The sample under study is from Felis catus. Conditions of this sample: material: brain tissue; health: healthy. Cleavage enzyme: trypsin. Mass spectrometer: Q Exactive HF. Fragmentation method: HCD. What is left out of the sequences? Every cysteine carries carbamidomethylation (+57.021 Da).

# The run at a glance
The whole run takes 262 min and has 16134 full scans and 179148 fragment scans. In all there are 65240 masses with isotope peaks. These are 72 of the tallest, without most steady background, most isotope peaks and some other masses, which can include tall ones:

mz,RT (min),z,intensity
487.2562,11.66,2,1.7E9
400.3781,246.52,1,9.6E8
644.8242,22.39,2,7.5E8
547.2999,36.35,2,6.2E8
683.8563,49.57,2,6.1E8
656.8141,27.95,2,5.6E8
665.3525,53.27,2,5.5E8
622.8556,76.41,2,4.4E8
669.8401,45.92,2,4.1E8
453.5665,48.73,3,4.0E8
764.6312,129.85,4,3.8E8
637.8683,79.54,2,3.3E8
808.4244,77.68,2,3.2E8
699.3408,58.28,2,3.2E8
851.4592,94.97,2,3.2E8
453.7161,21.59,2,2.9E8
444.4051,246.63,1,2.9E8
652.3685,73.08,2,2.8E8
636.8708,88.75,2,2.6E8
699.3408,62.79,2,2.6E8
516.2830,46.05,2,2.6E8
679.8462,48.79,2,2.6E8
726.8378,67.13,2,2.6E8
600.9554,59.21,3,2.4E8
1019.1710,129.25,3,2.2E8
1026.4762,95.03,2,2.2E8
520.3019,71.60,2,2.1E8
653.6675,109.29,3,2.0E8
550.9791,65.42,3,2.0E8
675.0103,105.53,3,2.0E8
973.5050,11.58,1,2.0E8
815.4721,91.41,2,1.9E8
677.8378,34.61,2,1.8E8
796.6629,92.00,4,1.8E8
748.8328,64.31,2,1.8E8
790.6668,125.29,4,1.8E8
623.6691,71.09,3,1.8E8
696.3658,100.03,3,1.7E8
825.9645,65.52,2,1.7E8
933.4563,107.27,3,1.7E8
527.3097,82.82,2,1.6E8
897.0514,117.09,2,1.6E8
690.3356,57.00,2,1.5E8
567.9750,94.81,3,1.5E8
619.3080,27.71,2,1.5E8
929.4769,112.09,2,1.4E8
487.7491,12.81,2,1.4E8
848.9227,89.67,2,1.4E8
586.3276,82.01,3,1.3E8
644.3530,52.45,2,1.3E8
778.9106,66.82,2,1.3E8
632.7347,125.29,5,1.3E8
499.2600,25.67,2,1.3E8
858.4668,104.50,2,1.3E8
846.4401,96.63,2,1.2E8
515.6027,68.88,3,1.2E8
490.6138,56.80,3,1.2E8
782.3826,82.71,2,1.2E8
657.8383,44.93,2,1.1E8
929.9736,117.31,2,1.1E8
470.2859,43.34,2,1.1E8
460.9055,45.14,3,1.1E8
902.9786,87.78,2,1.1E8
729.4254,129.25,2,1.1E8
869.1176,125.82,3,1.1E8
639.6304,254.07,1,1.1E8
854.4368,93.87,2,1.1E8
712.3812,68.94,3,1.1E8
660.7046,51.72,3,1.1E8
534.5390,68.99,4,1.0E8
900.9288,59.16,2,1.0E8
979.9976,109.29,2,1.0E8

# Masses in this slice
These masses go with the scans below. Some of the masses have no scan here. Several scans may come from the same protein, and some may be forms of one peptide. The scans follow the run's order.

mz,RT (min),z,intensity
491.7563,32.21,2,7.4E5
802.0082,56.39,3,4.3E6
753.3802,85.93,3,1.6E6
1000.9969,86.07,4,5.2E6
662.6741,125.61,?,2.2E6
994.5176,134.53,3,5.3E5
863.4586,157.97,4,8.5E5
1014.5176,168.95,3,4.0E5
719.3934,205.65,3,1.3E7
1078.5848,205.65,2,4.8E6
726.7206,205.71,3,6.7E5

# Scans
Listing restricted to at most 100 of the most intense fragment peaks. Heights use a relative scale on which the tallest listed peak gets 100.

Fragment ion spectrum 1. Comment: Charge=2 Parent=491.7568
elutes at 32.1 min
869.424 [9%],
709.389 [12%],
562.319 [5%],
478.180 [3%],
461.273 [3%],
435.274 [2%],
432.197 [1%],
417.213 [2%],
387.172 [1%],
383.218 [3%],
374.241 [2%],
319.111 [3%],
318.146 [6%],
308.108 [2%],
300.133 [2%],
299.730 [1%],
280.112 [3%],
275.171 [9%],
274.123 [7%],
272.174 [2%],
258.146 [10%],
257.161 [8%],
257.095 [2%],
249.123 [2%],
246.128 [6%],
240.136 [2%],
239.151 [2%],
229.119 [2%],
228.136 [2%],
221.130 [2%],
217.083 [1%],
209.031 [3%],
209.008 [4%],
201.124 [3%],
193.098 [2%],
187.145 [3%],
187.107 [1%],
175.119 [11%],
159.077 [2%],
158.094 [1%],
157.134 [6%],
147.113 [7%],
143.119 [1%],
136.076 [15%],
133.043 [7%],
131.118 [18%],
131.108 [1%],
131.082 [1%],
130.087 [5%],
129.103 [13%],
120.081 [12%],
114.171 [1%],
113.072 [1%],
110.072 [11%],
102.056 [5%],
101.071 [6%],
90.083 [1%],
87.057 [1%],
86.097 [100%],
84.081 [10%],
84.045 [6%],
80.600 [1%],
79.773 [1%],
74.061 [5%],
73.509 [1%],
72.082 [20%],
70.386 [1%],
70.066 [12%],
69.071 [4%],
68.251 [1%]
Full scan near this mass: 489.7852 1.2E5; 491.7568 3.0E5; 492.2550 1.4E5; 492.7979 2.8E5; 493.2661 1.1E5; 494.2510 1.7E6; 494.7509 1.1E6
Peak annotations: 147.113: y1, 275.171: y2, 374.241: y3, 461.273: y4, 562.319: y5, 709.389: y6, 869.424: y7, 274.123: b2, 129.103: y1-H2O, 130.087: y1-NH3, 257.161: y2-H2O, 258.146: y2-NH3, 246.128: a2, 187.107: int SV, 221.130: int FT-CO, 228.136: int VQ, 249.123: int FT, 280.112: int CF-CO, 308.108: int CF, 72.082: Imm-V, 74.061: Imm-T, 84.045: Imm-Q-NH3, 84.081: Imm-K-NH3, 86.097: Imm-L/I, 101.071: Imm-Q, 120.081: Imm-F, 133.043: Imm-C(cam)
Sequences that fit:
1. ICFTSVQK: secure, 99%
Protein: Phosphoglycerate mutase (PGAM1, A0ABI7Y6N8)

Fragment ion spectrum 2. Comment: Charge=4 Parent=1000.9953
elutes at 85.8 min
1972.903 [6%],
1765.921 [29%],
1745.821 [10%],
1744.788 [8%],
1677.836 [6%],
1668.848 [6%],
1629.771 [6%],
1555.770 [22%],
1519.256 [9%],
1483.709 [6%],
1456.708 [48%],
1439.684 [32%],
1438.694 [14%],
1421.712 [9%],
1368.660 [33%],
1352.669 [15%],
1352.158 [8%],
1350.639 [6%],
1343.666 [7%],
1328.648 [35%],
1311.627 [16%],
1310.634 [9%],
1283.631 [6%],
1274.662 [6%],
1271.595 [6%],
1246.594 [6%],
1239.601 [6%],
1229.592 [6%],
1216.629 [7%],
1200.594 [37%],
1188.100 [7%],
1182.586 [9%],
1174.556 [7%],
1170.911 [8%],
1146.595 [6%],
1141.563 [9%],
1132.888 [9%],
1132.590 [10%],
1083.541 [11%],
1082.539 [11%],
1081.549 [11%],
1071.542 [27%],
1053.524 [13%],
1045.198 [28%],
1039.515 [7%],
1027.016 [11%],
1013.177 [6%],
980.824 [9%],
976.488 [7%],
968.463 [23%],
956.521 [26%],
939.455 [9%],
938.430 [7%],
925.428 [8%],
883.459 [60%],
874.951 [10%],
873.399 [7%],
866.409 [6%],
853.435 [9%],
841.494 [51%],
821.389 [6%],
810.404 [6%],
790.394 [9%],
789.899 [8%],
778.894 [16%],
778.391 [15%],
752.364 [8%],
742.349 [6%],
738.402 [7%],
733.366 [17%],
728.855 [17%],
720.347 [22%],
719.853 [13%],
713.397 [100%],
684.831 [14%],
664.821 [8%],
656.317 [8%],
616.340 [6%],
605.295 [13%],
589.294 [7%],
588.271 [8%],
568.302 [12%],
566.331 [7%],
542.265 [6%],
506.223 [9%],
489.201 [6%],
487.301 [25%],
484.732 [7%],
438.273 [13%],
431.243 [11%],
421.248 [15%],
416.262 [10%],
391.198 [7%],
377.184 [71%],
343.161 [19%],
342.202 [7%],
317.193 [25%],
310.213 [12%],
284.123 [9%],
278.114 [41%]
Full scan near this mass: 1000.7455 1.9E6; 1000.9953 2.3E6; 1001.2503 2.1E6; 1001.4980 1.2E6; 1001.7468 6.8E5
Peak annotations: 317.193: y3, 416.262: y4, 487.301: y5, 616.340: y6, 713.397: y7, 841.494: y8, 421.248: y8++, 956.521: y9, 1071.542: y10, 1200.594: y11, 1328.648: y12, 664.821: y12++, 1456.708: y13, 728.855: y13++, 1555.770: y14, 778.391: y14++, 1668.848: y15, 1765.921: y16, 883.459: y16++, 976.488: y18++, 1027.016: y19++, 1083.541: y20++, 1283.631: y24++, 1352.158: y25++, 1045.198: y29+++, 377.184: b3, 605.295: b5, 752.364: b6, 866.409: b7, 1053.524: y10-H2O, 1182.586: y11-H2O, 1310.634: y12-H2O, 1311.627: y12-NH3, 656.317: y12-NH3++, 1438.694: y13-H2O, 1439.684: y13-NH3, 719.853: y13-H2O++, 720.347: y13-NH3++, 874.951: y16-NH3++, 939.455: y17-NH3++, 1246.594: y23-NH3++, 1343.666: y25-NH3++, 588.271: b5-NH3, 278.114: int YN, 284.123: int GEP, 310.213: int PLV, 343.161: int NLD, 391.198: int YNL, 431.243: int PPHV, 438.273: int PLVQ, 506.223: int YNLD, 566.331: int PLVQQ, 568.302: int PPHVH, 778.894: y14++ isotope, 1352.669: y25++ isotope
Sequences that fit:
1. VYNLDFNPPHVHGIDDITGEPLVQQEDDKPEAVAAR isolated at M+2: probable, 95%
Protein: Adenylate kinase 4, mitochondrial (AK4, A0ABI7YM48)

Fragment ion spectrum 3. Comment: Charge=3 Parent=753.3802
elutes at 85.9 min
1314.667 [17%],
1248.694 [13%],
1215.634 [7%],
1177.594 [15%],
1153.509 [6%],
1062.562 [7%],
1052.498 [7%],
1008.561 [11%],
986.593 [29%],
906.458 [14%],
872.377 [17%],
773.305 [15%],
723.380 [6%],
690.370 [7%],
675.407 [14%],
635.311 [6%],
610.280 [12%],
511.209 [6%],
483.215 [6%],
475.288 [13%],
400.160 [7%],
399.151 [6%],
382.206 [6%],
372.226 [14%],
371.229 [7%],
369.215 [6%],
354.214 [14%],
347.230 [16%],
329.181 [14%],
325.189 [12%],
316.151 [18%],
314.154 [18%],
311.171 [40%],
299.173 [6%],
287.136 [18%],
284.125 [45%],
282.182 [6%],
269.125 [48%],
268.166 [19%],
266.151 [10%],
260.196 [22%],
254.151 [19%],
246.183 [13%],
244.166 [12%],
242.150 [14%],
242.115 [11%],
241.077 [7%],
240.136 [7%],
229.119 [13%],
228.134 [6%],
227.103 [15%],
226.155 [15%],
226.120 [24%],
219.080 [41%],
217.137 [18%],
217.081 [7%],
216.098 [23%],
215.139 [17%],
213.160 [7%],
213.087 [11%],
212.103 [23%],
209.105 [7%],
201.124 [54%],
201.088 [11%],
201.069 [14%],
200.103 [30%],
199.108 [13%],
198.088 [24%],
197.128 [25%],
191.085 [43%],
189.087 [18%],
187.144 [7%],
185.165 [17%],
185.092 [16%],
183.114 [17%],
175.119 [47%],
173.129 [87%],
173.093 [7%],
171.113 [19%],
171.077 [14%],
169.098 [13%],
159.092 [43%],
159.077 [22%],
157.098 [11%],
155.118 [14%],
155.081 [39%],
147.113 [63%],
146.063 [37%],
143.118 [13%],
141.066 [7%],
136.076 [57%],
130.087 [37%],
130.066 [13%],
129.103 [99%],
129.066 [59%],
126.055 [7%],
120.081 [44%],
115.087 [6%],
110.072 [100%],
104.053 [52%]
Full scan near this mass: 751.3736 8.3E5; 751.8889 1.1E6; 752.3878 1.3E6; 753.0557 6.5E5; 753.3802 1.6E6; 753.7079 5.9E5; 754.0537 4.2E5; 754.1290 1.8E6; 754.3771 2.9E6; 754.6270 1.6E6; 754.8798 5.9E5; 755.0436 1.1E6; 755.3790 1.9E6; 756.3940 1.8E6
Peak annotations: 147.113: y1, 260.196: y2, 690.370: y6, 1062.562: y10, 1177.594: y11, 1314.667: y12, 906.458: y17++, 219.080: b2, 129.103: y1-H2O, 130.087: y1-NH3, 371.229: y3-H2O, 201.069: b2-H2O, 314.154: b3-H2O, 191.085: a2, 284.125: int DPA, 316.151: int SLD, 399.151: int DPAD, 104.053: Imm-M, 110.072: Imm-H
Sequences that fit:
1. MSLDPADLTHDTTGLTAEELK: probable, 90%
Protein: Cytochrome b5 heme-binding domain-containing protein (NENF, A0ABI7W6Z4)

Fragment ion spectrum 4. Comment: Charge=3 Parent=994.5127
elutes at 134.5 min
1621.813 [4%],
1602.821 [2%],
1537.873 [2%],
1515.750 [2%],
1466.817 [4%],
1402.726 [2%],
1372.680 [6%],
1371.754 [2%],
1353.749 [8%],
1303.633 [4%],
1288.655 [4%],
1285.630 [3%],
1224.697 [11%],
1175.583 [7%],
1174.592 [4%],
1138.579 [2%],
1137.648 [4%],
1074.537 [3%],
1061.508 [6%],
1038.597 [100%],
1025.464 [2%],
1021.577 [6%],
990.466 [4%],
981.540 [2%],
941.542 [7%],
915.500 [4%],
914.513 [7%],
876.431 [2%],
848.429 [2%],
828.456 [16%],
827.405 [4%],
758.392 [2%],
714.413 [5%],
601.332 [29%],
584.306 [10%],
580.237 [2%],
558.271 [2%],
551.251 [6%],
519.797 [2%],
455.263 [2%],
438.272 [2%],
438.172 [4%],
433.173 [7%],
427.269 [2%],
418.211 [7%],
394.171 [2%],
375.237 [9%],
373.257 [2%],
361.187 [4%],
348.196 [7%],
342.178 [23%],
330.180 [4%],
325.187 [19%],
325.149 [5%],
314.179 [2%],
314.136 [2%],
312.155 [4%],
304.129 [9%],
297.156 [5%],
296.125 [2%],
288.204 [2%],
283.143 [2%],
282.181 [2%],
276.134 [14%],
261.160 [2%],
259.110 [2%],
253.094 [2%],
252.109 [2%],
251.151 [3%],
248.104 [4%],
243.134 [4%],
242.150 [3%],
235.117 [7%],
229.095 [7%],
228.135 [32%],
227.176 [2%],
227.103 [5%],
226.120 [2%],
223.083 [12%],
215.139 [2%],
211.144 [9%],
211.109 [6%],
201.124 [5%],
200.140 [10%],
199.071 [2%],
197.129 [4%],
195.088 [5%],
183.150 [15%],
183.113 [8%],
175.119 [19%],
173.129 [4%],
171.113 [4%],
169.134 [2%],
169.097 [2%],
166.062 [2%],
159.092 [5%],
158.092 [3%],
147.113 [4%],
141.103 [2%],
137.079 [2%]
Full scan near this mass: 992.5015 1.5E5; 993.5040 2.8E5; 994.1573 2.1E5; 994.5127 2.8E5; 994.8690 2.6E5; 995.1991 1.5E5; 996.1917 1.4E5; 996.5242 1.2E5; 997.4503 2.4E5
Peak annotations: 175.119: y1, 288.204: y2, 375.237: y3, 601.332: y5, 714.413: y6, 828.456: y7, 941.542: y8, 1038.597: y9, 519.797: y9++, 1137.648: y10, 1224.697: y11, 1353.749: y12, 1466.817: y13, 1537.873: y14, 228.135: b2, 342.178: b3, 455.263: b4, 1515.750: b13, 758.392: b13++, 158.092: y1-NH3, 584.306: y5-NH3, 1021.577: y9-NH3, 211.109: b2-NH3, 325.149: b3-NH3, 200.140: a2, 314.179: a3, 427.269: a4, 169.134: int VP-CO, 173.129: int LS-CO, 183.113: int LS-H2O, 183.150: int PL-CO, 197.129: int VP, 201.124: int LS, 211.144: int PL, 215.139: int LE-CO, 227.103: int PE, 229.095: int NN, 243.134: int LE, 252.109: int HN, 253.094: int DH, 261.160: int FL, 296.125: int PES-H2O, 314.136: int PES, 325.187: int PLN, 438.172: int DHNA, 438.272: int PLNL
Sequences that fit:
1. LNNLSFLYLDHNALESVPLNLPESLR: probable, 90%
Protein: Mimecan (OGN, A0ABI7X2D5)

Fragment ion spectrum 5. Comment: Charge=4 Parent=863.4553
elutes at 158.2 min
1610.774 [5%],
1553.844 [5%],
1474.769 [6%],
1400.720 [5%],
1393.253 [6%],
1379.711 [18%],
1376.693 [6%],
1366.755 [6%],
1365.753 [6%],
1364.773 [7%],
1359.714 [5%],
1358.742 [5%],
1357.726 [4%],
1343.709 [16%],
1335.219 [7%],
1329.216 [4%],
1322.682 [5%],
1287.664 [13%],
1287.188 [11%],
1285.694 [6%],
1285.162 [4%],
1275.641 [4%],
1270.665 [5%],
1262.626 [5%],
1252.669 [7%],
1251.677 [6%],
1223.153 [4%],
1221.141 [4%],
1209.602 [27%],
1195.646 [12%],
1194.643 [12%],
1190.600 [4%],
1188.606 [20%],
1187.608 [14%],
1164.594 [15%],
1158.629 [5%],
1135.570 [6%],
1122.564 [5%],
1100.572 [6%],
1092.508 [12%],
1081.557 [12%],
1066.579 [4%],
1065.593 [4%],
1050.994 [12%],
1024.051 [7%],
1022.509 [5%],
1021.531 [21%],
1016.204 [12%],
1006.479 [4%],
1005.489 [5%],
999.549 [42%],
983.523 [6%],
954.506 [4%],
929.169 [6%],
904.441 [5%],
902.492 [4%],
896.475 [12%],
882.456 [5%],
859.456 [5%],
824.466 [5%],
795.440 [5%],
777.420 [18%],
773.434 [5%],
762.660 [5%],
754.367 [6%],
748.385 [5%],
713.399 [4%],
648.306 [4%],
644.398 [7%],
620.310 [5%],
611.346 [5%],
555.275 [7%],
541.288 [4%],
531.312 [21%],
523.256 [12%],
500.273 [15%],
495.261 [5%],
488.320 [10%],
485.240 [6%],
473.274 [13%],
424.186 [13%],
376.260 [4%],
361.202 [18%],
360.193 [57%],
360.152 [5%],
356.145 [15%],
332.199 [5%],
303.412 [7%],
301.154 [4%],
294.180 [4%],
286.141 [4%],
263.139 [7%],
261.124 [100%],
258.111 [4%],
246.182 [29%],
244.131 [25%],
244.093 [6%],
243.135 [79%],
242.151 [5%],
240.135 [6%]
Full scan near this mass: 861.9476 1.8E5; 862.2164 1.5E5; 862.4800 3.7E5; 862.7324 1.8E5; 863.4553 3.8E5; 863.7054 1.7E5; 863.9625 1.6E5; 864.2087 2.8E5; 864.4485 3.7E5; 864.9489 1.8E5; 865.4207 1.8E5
Peak annotations: 246.182: y2, 361.202: y3, 531.312: y5, 644.398: y6, 773.434: y7, 902.492: y8, 999.549: y9, 500.273: y9++, 1100.572: y10, 1187.608: y11, 1357.726: y13, 1024.051: y19++, 1158.629: y21++, 1223.153: y22++, 1287.188: y23++, 1343.709: y24++, 1393.253: y25++, 929.169: y25+++, 1474.769: y26++, 983.523: y26+++, 243.135: b2, 1135.570: b9, 1335.219: y24-NH3++, 485.240: b4-H2O, 648.306: b5-H2O, 286.141: int STP, 356.145: int PEE, 360.193: int PYV, 424.186: int YPY, 473.274: int PYVI, 523.256: int YPYV, 1188.606: y11 isotope
Sequences that fit:
1. EIYPYVIQELRPTLNELGISTPEELGLDKV with a sodium ion in place of a proton (+21.982 Da) (unlocalised): probable, 90%
Protein: Cytochrome c oxidase subunit 5A, mitochondrial (COX5A, A0ABI7ZZN3)

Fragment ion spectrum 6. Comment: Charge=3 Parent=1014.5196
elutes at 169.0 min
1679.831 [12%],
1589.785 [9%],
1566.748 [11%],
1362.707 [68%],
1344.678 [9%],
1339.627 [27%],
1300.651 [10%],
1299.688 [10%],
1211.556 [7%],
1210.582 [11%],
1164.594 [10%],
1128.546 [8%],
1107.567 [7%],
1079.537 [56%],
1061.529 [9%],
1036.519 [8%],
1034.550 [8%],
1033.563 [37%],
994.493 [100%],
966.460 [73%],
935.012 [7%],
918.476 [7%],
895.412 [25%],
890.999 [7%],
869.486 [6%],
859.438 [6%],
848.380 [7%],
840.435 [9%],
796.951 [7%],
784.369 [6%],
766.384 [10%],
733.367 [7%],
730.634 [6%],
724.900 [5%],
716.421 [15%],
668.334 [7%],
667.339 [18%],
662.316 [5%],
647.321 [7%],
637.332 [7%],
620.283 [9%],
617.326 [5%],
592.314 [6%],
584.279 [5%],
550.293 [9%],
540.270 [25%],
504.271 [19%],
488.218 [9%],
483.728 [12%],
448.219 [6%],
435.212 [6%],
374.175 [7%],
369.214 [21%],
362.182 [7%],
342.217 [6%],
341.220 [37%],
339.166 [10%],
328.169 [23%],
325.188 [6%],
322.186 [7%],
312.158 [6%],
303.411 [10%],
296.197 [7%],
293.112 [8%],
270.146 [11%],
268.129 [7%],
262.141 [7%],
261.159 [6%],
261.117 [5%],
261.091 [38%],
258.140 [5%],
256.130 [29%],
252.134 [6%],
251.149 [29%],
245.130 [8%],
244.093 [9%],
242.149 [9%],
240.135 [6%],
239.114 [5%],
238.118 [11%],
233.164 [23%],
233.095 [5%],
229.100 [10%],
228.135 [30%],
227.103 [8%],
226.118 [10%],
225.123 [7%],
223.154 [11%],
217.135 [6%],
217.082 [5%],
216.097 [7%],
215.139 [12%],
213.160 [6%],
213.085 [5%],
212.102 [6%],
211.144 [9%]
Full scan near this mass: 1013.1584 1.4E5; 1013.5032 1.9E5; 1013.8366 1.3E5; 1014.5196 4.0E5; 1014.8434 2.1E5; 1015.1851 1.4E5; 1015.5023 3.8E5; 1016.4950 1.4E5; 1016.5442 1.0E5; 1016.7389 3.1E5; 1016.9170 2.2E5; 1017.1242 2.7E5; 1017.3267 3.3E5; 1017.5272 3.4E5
Peak annotations: 262.141: y2, 504.271: y4, 667.339: y5, 994.493: y8, 1107.567: y9, 1164.594: y10, 1362.707: y12, 251.149: b2, 550.293: b5, 637.332: b6, 766.384: b7, 895.412: b8, 448.219: b8++, 966.460: b9, 483.728: b9++, 1079.537: b10, 540.270: b10++, 1210.582: b11, 1339.627: b12, 1566.748: b14, 1679.831: b15, 840.435: b15++, 1344.678: y12-H2O, 362.182: b3-H2O, 1061.529: b10-H2O, 223.154: a2, 211.144: int LP, 217.082: int SE, 217.135: int IM-CO, 228.135: int LN, 229.100: int PM, 233.095: int ME-CO, 238.118: int PTG-H2O, 245.130: int IM, 256.130: int PTG, 261.091: int ME, 293.112: int YE, 325.188: int NLP, 328.169: int PMV, 341.220: int LNL, 369.214: int LPTG, 374.175: int IME, 488.218: int MELN
Sequences that fit:
1. HLEGLSEEAIMELNLPTGIPMVYELDK: secure, 99%
Protein: Phosphoglycerate mutase (PGAM1, A0ABI7Y6N8)

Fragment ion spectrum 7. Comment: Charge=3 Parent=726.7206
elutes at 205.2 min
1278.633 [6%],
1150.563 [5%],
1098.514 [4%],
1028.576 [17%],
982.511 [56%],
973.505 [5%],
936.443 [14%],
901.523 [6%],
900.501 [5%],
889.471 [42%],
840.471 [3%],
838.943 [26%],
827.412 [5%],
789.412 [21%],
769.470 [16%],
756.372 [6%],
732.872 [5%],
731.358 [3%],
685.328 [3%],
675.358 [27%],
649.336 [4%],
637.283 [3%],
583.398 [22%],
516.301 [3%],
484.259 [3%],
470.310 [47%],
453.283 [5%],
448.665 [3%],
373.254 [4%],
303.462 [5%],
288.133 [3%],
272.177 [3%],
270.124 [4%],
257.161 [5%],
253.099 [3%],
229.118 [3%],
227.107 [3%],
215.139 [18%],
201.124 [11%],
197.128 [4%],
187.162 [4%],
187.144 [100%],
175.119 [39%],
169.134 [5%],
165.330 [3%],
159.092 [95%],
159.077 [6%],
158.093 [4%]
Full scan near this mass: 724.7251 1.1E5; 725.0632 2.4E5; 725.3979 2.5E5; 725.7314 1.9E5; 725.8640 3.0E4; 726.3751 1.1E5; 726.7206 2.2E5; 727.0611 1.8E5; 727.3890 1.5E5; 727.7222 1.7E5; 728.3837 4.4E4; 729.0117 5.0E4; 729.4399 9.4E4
Peak annotations: 175.119: y1, 373.254: y3, 470.310: y4, 583.398: y5, 769.470: y6, 900.501: y7, 1028.576: y8, 675.358: y11++, 732.872: y12++, 789.412: y13++, 838.943: y14++, 889.471: y15++, 982.511: y16++, 215.139: b2, 1150.563: b10, 1278.633: b11, 158.093: y1-NH3, 257.161: y2-NH3, 453.283: y4-NH3, 973.505: y16-H2O++, 197.128: b2-H2O, 484.259: b4-H2O, 187.144: a2, 201.124: int TV, 229.118: int LD, 270.124: int WT-H2O, 288.133: int WT, 159.092: Imm-W
Sequences that fit:
1. TLWTVLDAIDQMWLPVVR with a sodium ion in place of a proton (+21.982 Da); the site is not settled: probable, 90%
Protein: Phosphoglycerate mutase (PGAM1, A0ABI7Y6N8)

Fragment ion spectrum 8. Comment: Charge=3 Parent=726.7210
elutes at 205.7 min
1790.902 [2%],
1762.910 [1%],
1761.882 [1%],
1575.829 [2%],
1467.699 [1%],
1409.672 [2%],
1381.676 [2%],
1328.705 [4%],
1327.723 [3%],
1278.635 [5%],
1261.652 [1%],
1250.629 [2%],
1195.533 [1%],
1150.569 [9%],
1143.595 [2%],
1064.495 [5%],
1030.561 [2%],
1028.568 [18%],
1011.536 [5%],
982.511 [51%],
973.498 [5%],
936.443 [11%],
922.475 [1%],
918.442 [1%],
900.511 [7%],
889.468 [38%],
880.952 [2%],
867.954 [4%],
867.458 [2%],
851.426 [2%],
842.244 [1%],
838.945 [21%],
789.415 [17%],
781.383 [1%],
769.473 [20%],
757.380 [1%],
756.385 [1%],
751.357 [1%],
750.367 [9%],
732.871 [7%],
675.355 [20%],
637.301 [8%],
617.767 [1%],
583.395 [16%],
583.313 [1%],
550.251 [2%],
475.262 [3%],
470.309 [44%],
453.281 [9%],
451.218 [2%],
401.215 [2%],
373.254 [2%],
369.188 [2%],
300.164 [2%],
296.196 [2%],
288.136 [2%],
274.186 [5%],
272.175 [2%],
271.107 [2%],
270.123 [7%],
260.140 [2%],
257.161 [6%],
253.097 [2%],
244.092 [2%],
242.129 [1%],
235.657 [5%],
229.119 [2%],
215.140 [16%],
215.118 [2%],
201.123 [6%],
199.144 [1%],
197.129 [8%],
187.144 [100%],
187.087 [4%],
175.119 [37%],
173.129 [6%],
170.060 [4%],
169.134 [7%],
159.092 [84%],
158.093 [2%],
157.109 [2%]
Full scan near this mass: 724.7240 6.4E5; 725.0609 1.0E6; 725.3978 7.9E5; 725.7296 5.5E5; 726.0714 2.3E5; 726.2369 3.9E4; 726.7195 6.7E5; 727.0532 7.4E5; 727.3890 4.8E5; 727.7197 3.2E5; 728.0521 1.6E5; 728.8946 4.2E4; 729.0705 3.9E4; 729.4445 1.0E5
Same precursor as scan 7. A modification may sit on another residue here, which would move the fragments between the two sites. Shared peaks include that scan's y6, y7, y8, y12++, y13++, y14++, y15++ and y16++.
Peak annotations: 175.119: y1, 274.186: y2, 373.254: y3, 470.309: y4, 235.657: y4++, 583.395: y5, 769.473: y6, 900.511: y7, 1028.568: y8, 1143.595: y9, 1327.723: y11, 732.871: y12++, 789.415: y13++, 838.945: y14++, 889.468: y15++, 982.511: y16++, 215.140: b2, 401.215: b3, 851.426: b7, 922.475: b8, 1150.569: b10, 1278.635: b11, 1409.672: b12, 157.109: y1-H2O, 158.093: y1-NH3, 257.161: y2-NH3, 453.281: y4-NH3, 1011.536: y8-NH3, 880.952: y15-NH3++, 973.498: y16-H2O++, 197.129: b2-H2O, 187.144: a2, 1381.676: a12, 173.129: int TV-CO, 199.144: int VV, 201.123: int TV, 229.119: int ID, 244.092: int DQ, 260.140: int WT-CO, 270.123: int WT-H2O, 288.136: int WT, 296.196: int PVV, 451.218: int TVLD[+21.9819], 159.092: Imm-W
Sequences that fit:
1. TLWTVLDAIDQMWLPVVR and a sodium ion in place of a proton (+21.982 Da), position not fixed by the fragments: probable, 90%
Protein: Phosphoglycerate mutase (PGAM1, A0ABI7Y6N8)

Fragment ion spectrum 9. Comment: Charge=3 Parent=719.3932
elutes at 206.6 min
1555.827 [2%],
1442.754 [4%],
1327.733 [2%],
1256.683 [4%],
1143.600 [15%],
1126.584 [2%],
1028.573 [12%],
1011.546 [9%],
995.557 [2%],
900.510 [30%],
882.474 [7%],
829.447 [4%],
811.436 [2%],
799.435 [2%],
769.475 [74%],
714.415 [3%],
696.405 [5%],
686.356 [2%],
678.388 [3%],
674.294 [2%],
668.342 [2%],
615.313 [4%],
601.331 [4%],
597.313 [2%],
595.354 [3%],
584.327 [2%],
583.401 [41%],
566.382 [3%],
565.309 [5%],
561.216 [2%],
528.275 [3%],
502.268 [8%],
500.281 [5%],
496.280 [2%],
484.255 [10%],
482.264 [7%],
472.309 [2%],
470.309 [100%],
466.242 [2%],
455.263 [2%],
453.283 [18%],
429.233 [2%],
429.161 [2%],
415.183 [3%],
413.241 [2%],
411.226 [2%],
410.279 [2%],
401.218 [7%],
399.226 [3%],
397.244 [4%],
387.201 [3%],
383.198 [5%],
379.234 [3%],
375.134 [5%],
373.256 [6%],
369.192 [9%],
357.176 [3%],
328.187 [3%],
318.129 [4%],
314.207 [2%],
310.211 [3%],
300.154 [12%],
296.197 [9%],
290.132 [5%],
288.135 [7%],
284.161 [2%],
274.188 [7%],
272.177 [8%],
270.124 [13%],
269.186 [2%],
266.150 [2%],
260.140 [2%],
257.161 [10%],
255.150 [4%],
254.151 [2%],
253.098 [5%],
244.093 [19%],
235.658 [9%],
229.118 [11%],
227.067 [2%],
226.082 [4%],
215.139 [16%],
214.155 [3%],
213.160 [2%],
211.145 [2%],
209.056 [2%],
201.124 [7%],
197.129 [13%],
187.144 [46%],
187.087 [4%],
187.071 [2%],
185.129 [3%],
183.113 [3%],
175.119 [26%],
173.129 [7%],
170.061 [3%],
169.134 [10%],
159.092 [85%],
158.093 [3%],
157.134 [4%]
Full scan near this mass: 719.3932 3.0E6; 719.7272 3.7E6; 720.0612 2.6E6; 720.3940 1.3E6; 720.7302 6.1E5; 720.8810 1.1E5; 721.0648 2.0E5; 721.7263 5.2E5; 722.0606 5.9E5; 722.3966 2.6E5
Relative to scan 7, this peptide measures about 21.98 Da lighter. Recurring here: that scan's b2, y1, y3, y4, y6, y7 and y8.
Peak annotations: 175.119: y1, 274.188: y2, 373.256: y3, 470.309: y4, 235.658: y4++, 769.475: y6, 900.510: y7, 1028.573: y8, 1143.600: y9, 1256.683: y10, 1327.733: y11, 1442.754: y12, 1555.827: y13, 215.139: b2, 401.218: b3, 502.268: b4, 601.331: b5, 714.415: b6, 829.447: b7, 158.093: y1-NH3, 257.161: y2-NH3, 453.283: y4-NH3, 1011.546: y8-NH3, 197.129: b2-H2O, 484.255: b4-H2O, 696.405: b6-H2O, 811.436: b7-H2O, 882.474: b8-H2O, 995.557: b9-H2O, 187.144: a2, 157.134: int AI-CO, 173.129: int TV-CO, 183.113: int TV-H2O, 185.129: int AI, 187.071: int DA, 201.124: int TV, 211.145: int LP, 213.160: int VL, 229.118: int LD, 244.093: int DQ, 260.140: int WT-CO, 270.124: int WT-H2O, 288.135: int WT, 290.132: int MW-CO, 296.197: int PVV, 300.154: int LDA, 310.211: int LPV, 314.207: int TVL, 318.129: int MW, 328.187: int VLD, 357.176: int IDQ, 369.192: int WTV-H2O, 375.134: int DQM, 387.201: int WTV, 399.226: int VLDA, 413.241: int LDAI, 415.183: int DAID, 429.233: int TVLD, 561.216: int DQMW, 159.092: Imm-W
Sequences that fit:
1. TLWTVLDAIDQMWLPVVR: secure, 99%
Protein: Phosphoglycerate mutase (PGAM1, A0ABI7Y6N8)

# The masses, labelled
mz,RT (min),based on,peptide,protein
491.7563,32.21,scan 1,ICFTSVQK,PGAM1
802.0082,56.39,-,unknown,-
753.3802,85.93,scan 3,MSLDPADLTHDTTGLTAEELK,NENF
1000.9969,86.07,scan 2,VYNLDFNPPHVHGIDDITGEPLVQQEDDKPEAVAAR isolated at M+2,AK4
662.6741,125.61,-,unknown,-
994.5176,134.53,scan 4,LNNLSFLYLDHNALESVPLNLPESLR,OGN
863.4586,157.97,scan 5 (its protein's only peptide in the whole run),EIYPYVIQELRPTLNELGISTPEELGLDKV + a sodium ion in place of a proton (+21.982 Da) (site open),COX5A (rests on one peptide)
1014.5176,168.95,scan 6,HLEGLSEEAIMELNLPTGIPMVYELDK,PGAM1
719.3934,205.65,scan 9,TLWTVLDAIDQMWLPVVR,PGAM1
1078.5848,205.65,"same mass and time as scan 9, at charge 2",TLWTVLDAIDQMWLPVVR,PGAM1
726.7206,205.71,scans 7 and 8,TLWTVLDAIDQMWLPVVR + a sodium ion in place of a proton (+21.982 Da) (site open),PGAM1

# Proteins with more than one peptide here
- Scans 1, 6, 7, 8 and 9: 3 peptides of Phosphoglycerate mutase (PGAM1, A0ABI7Y6N8). These scans cover residues 132-139, 144-161 and 274-300 of its 332 residues.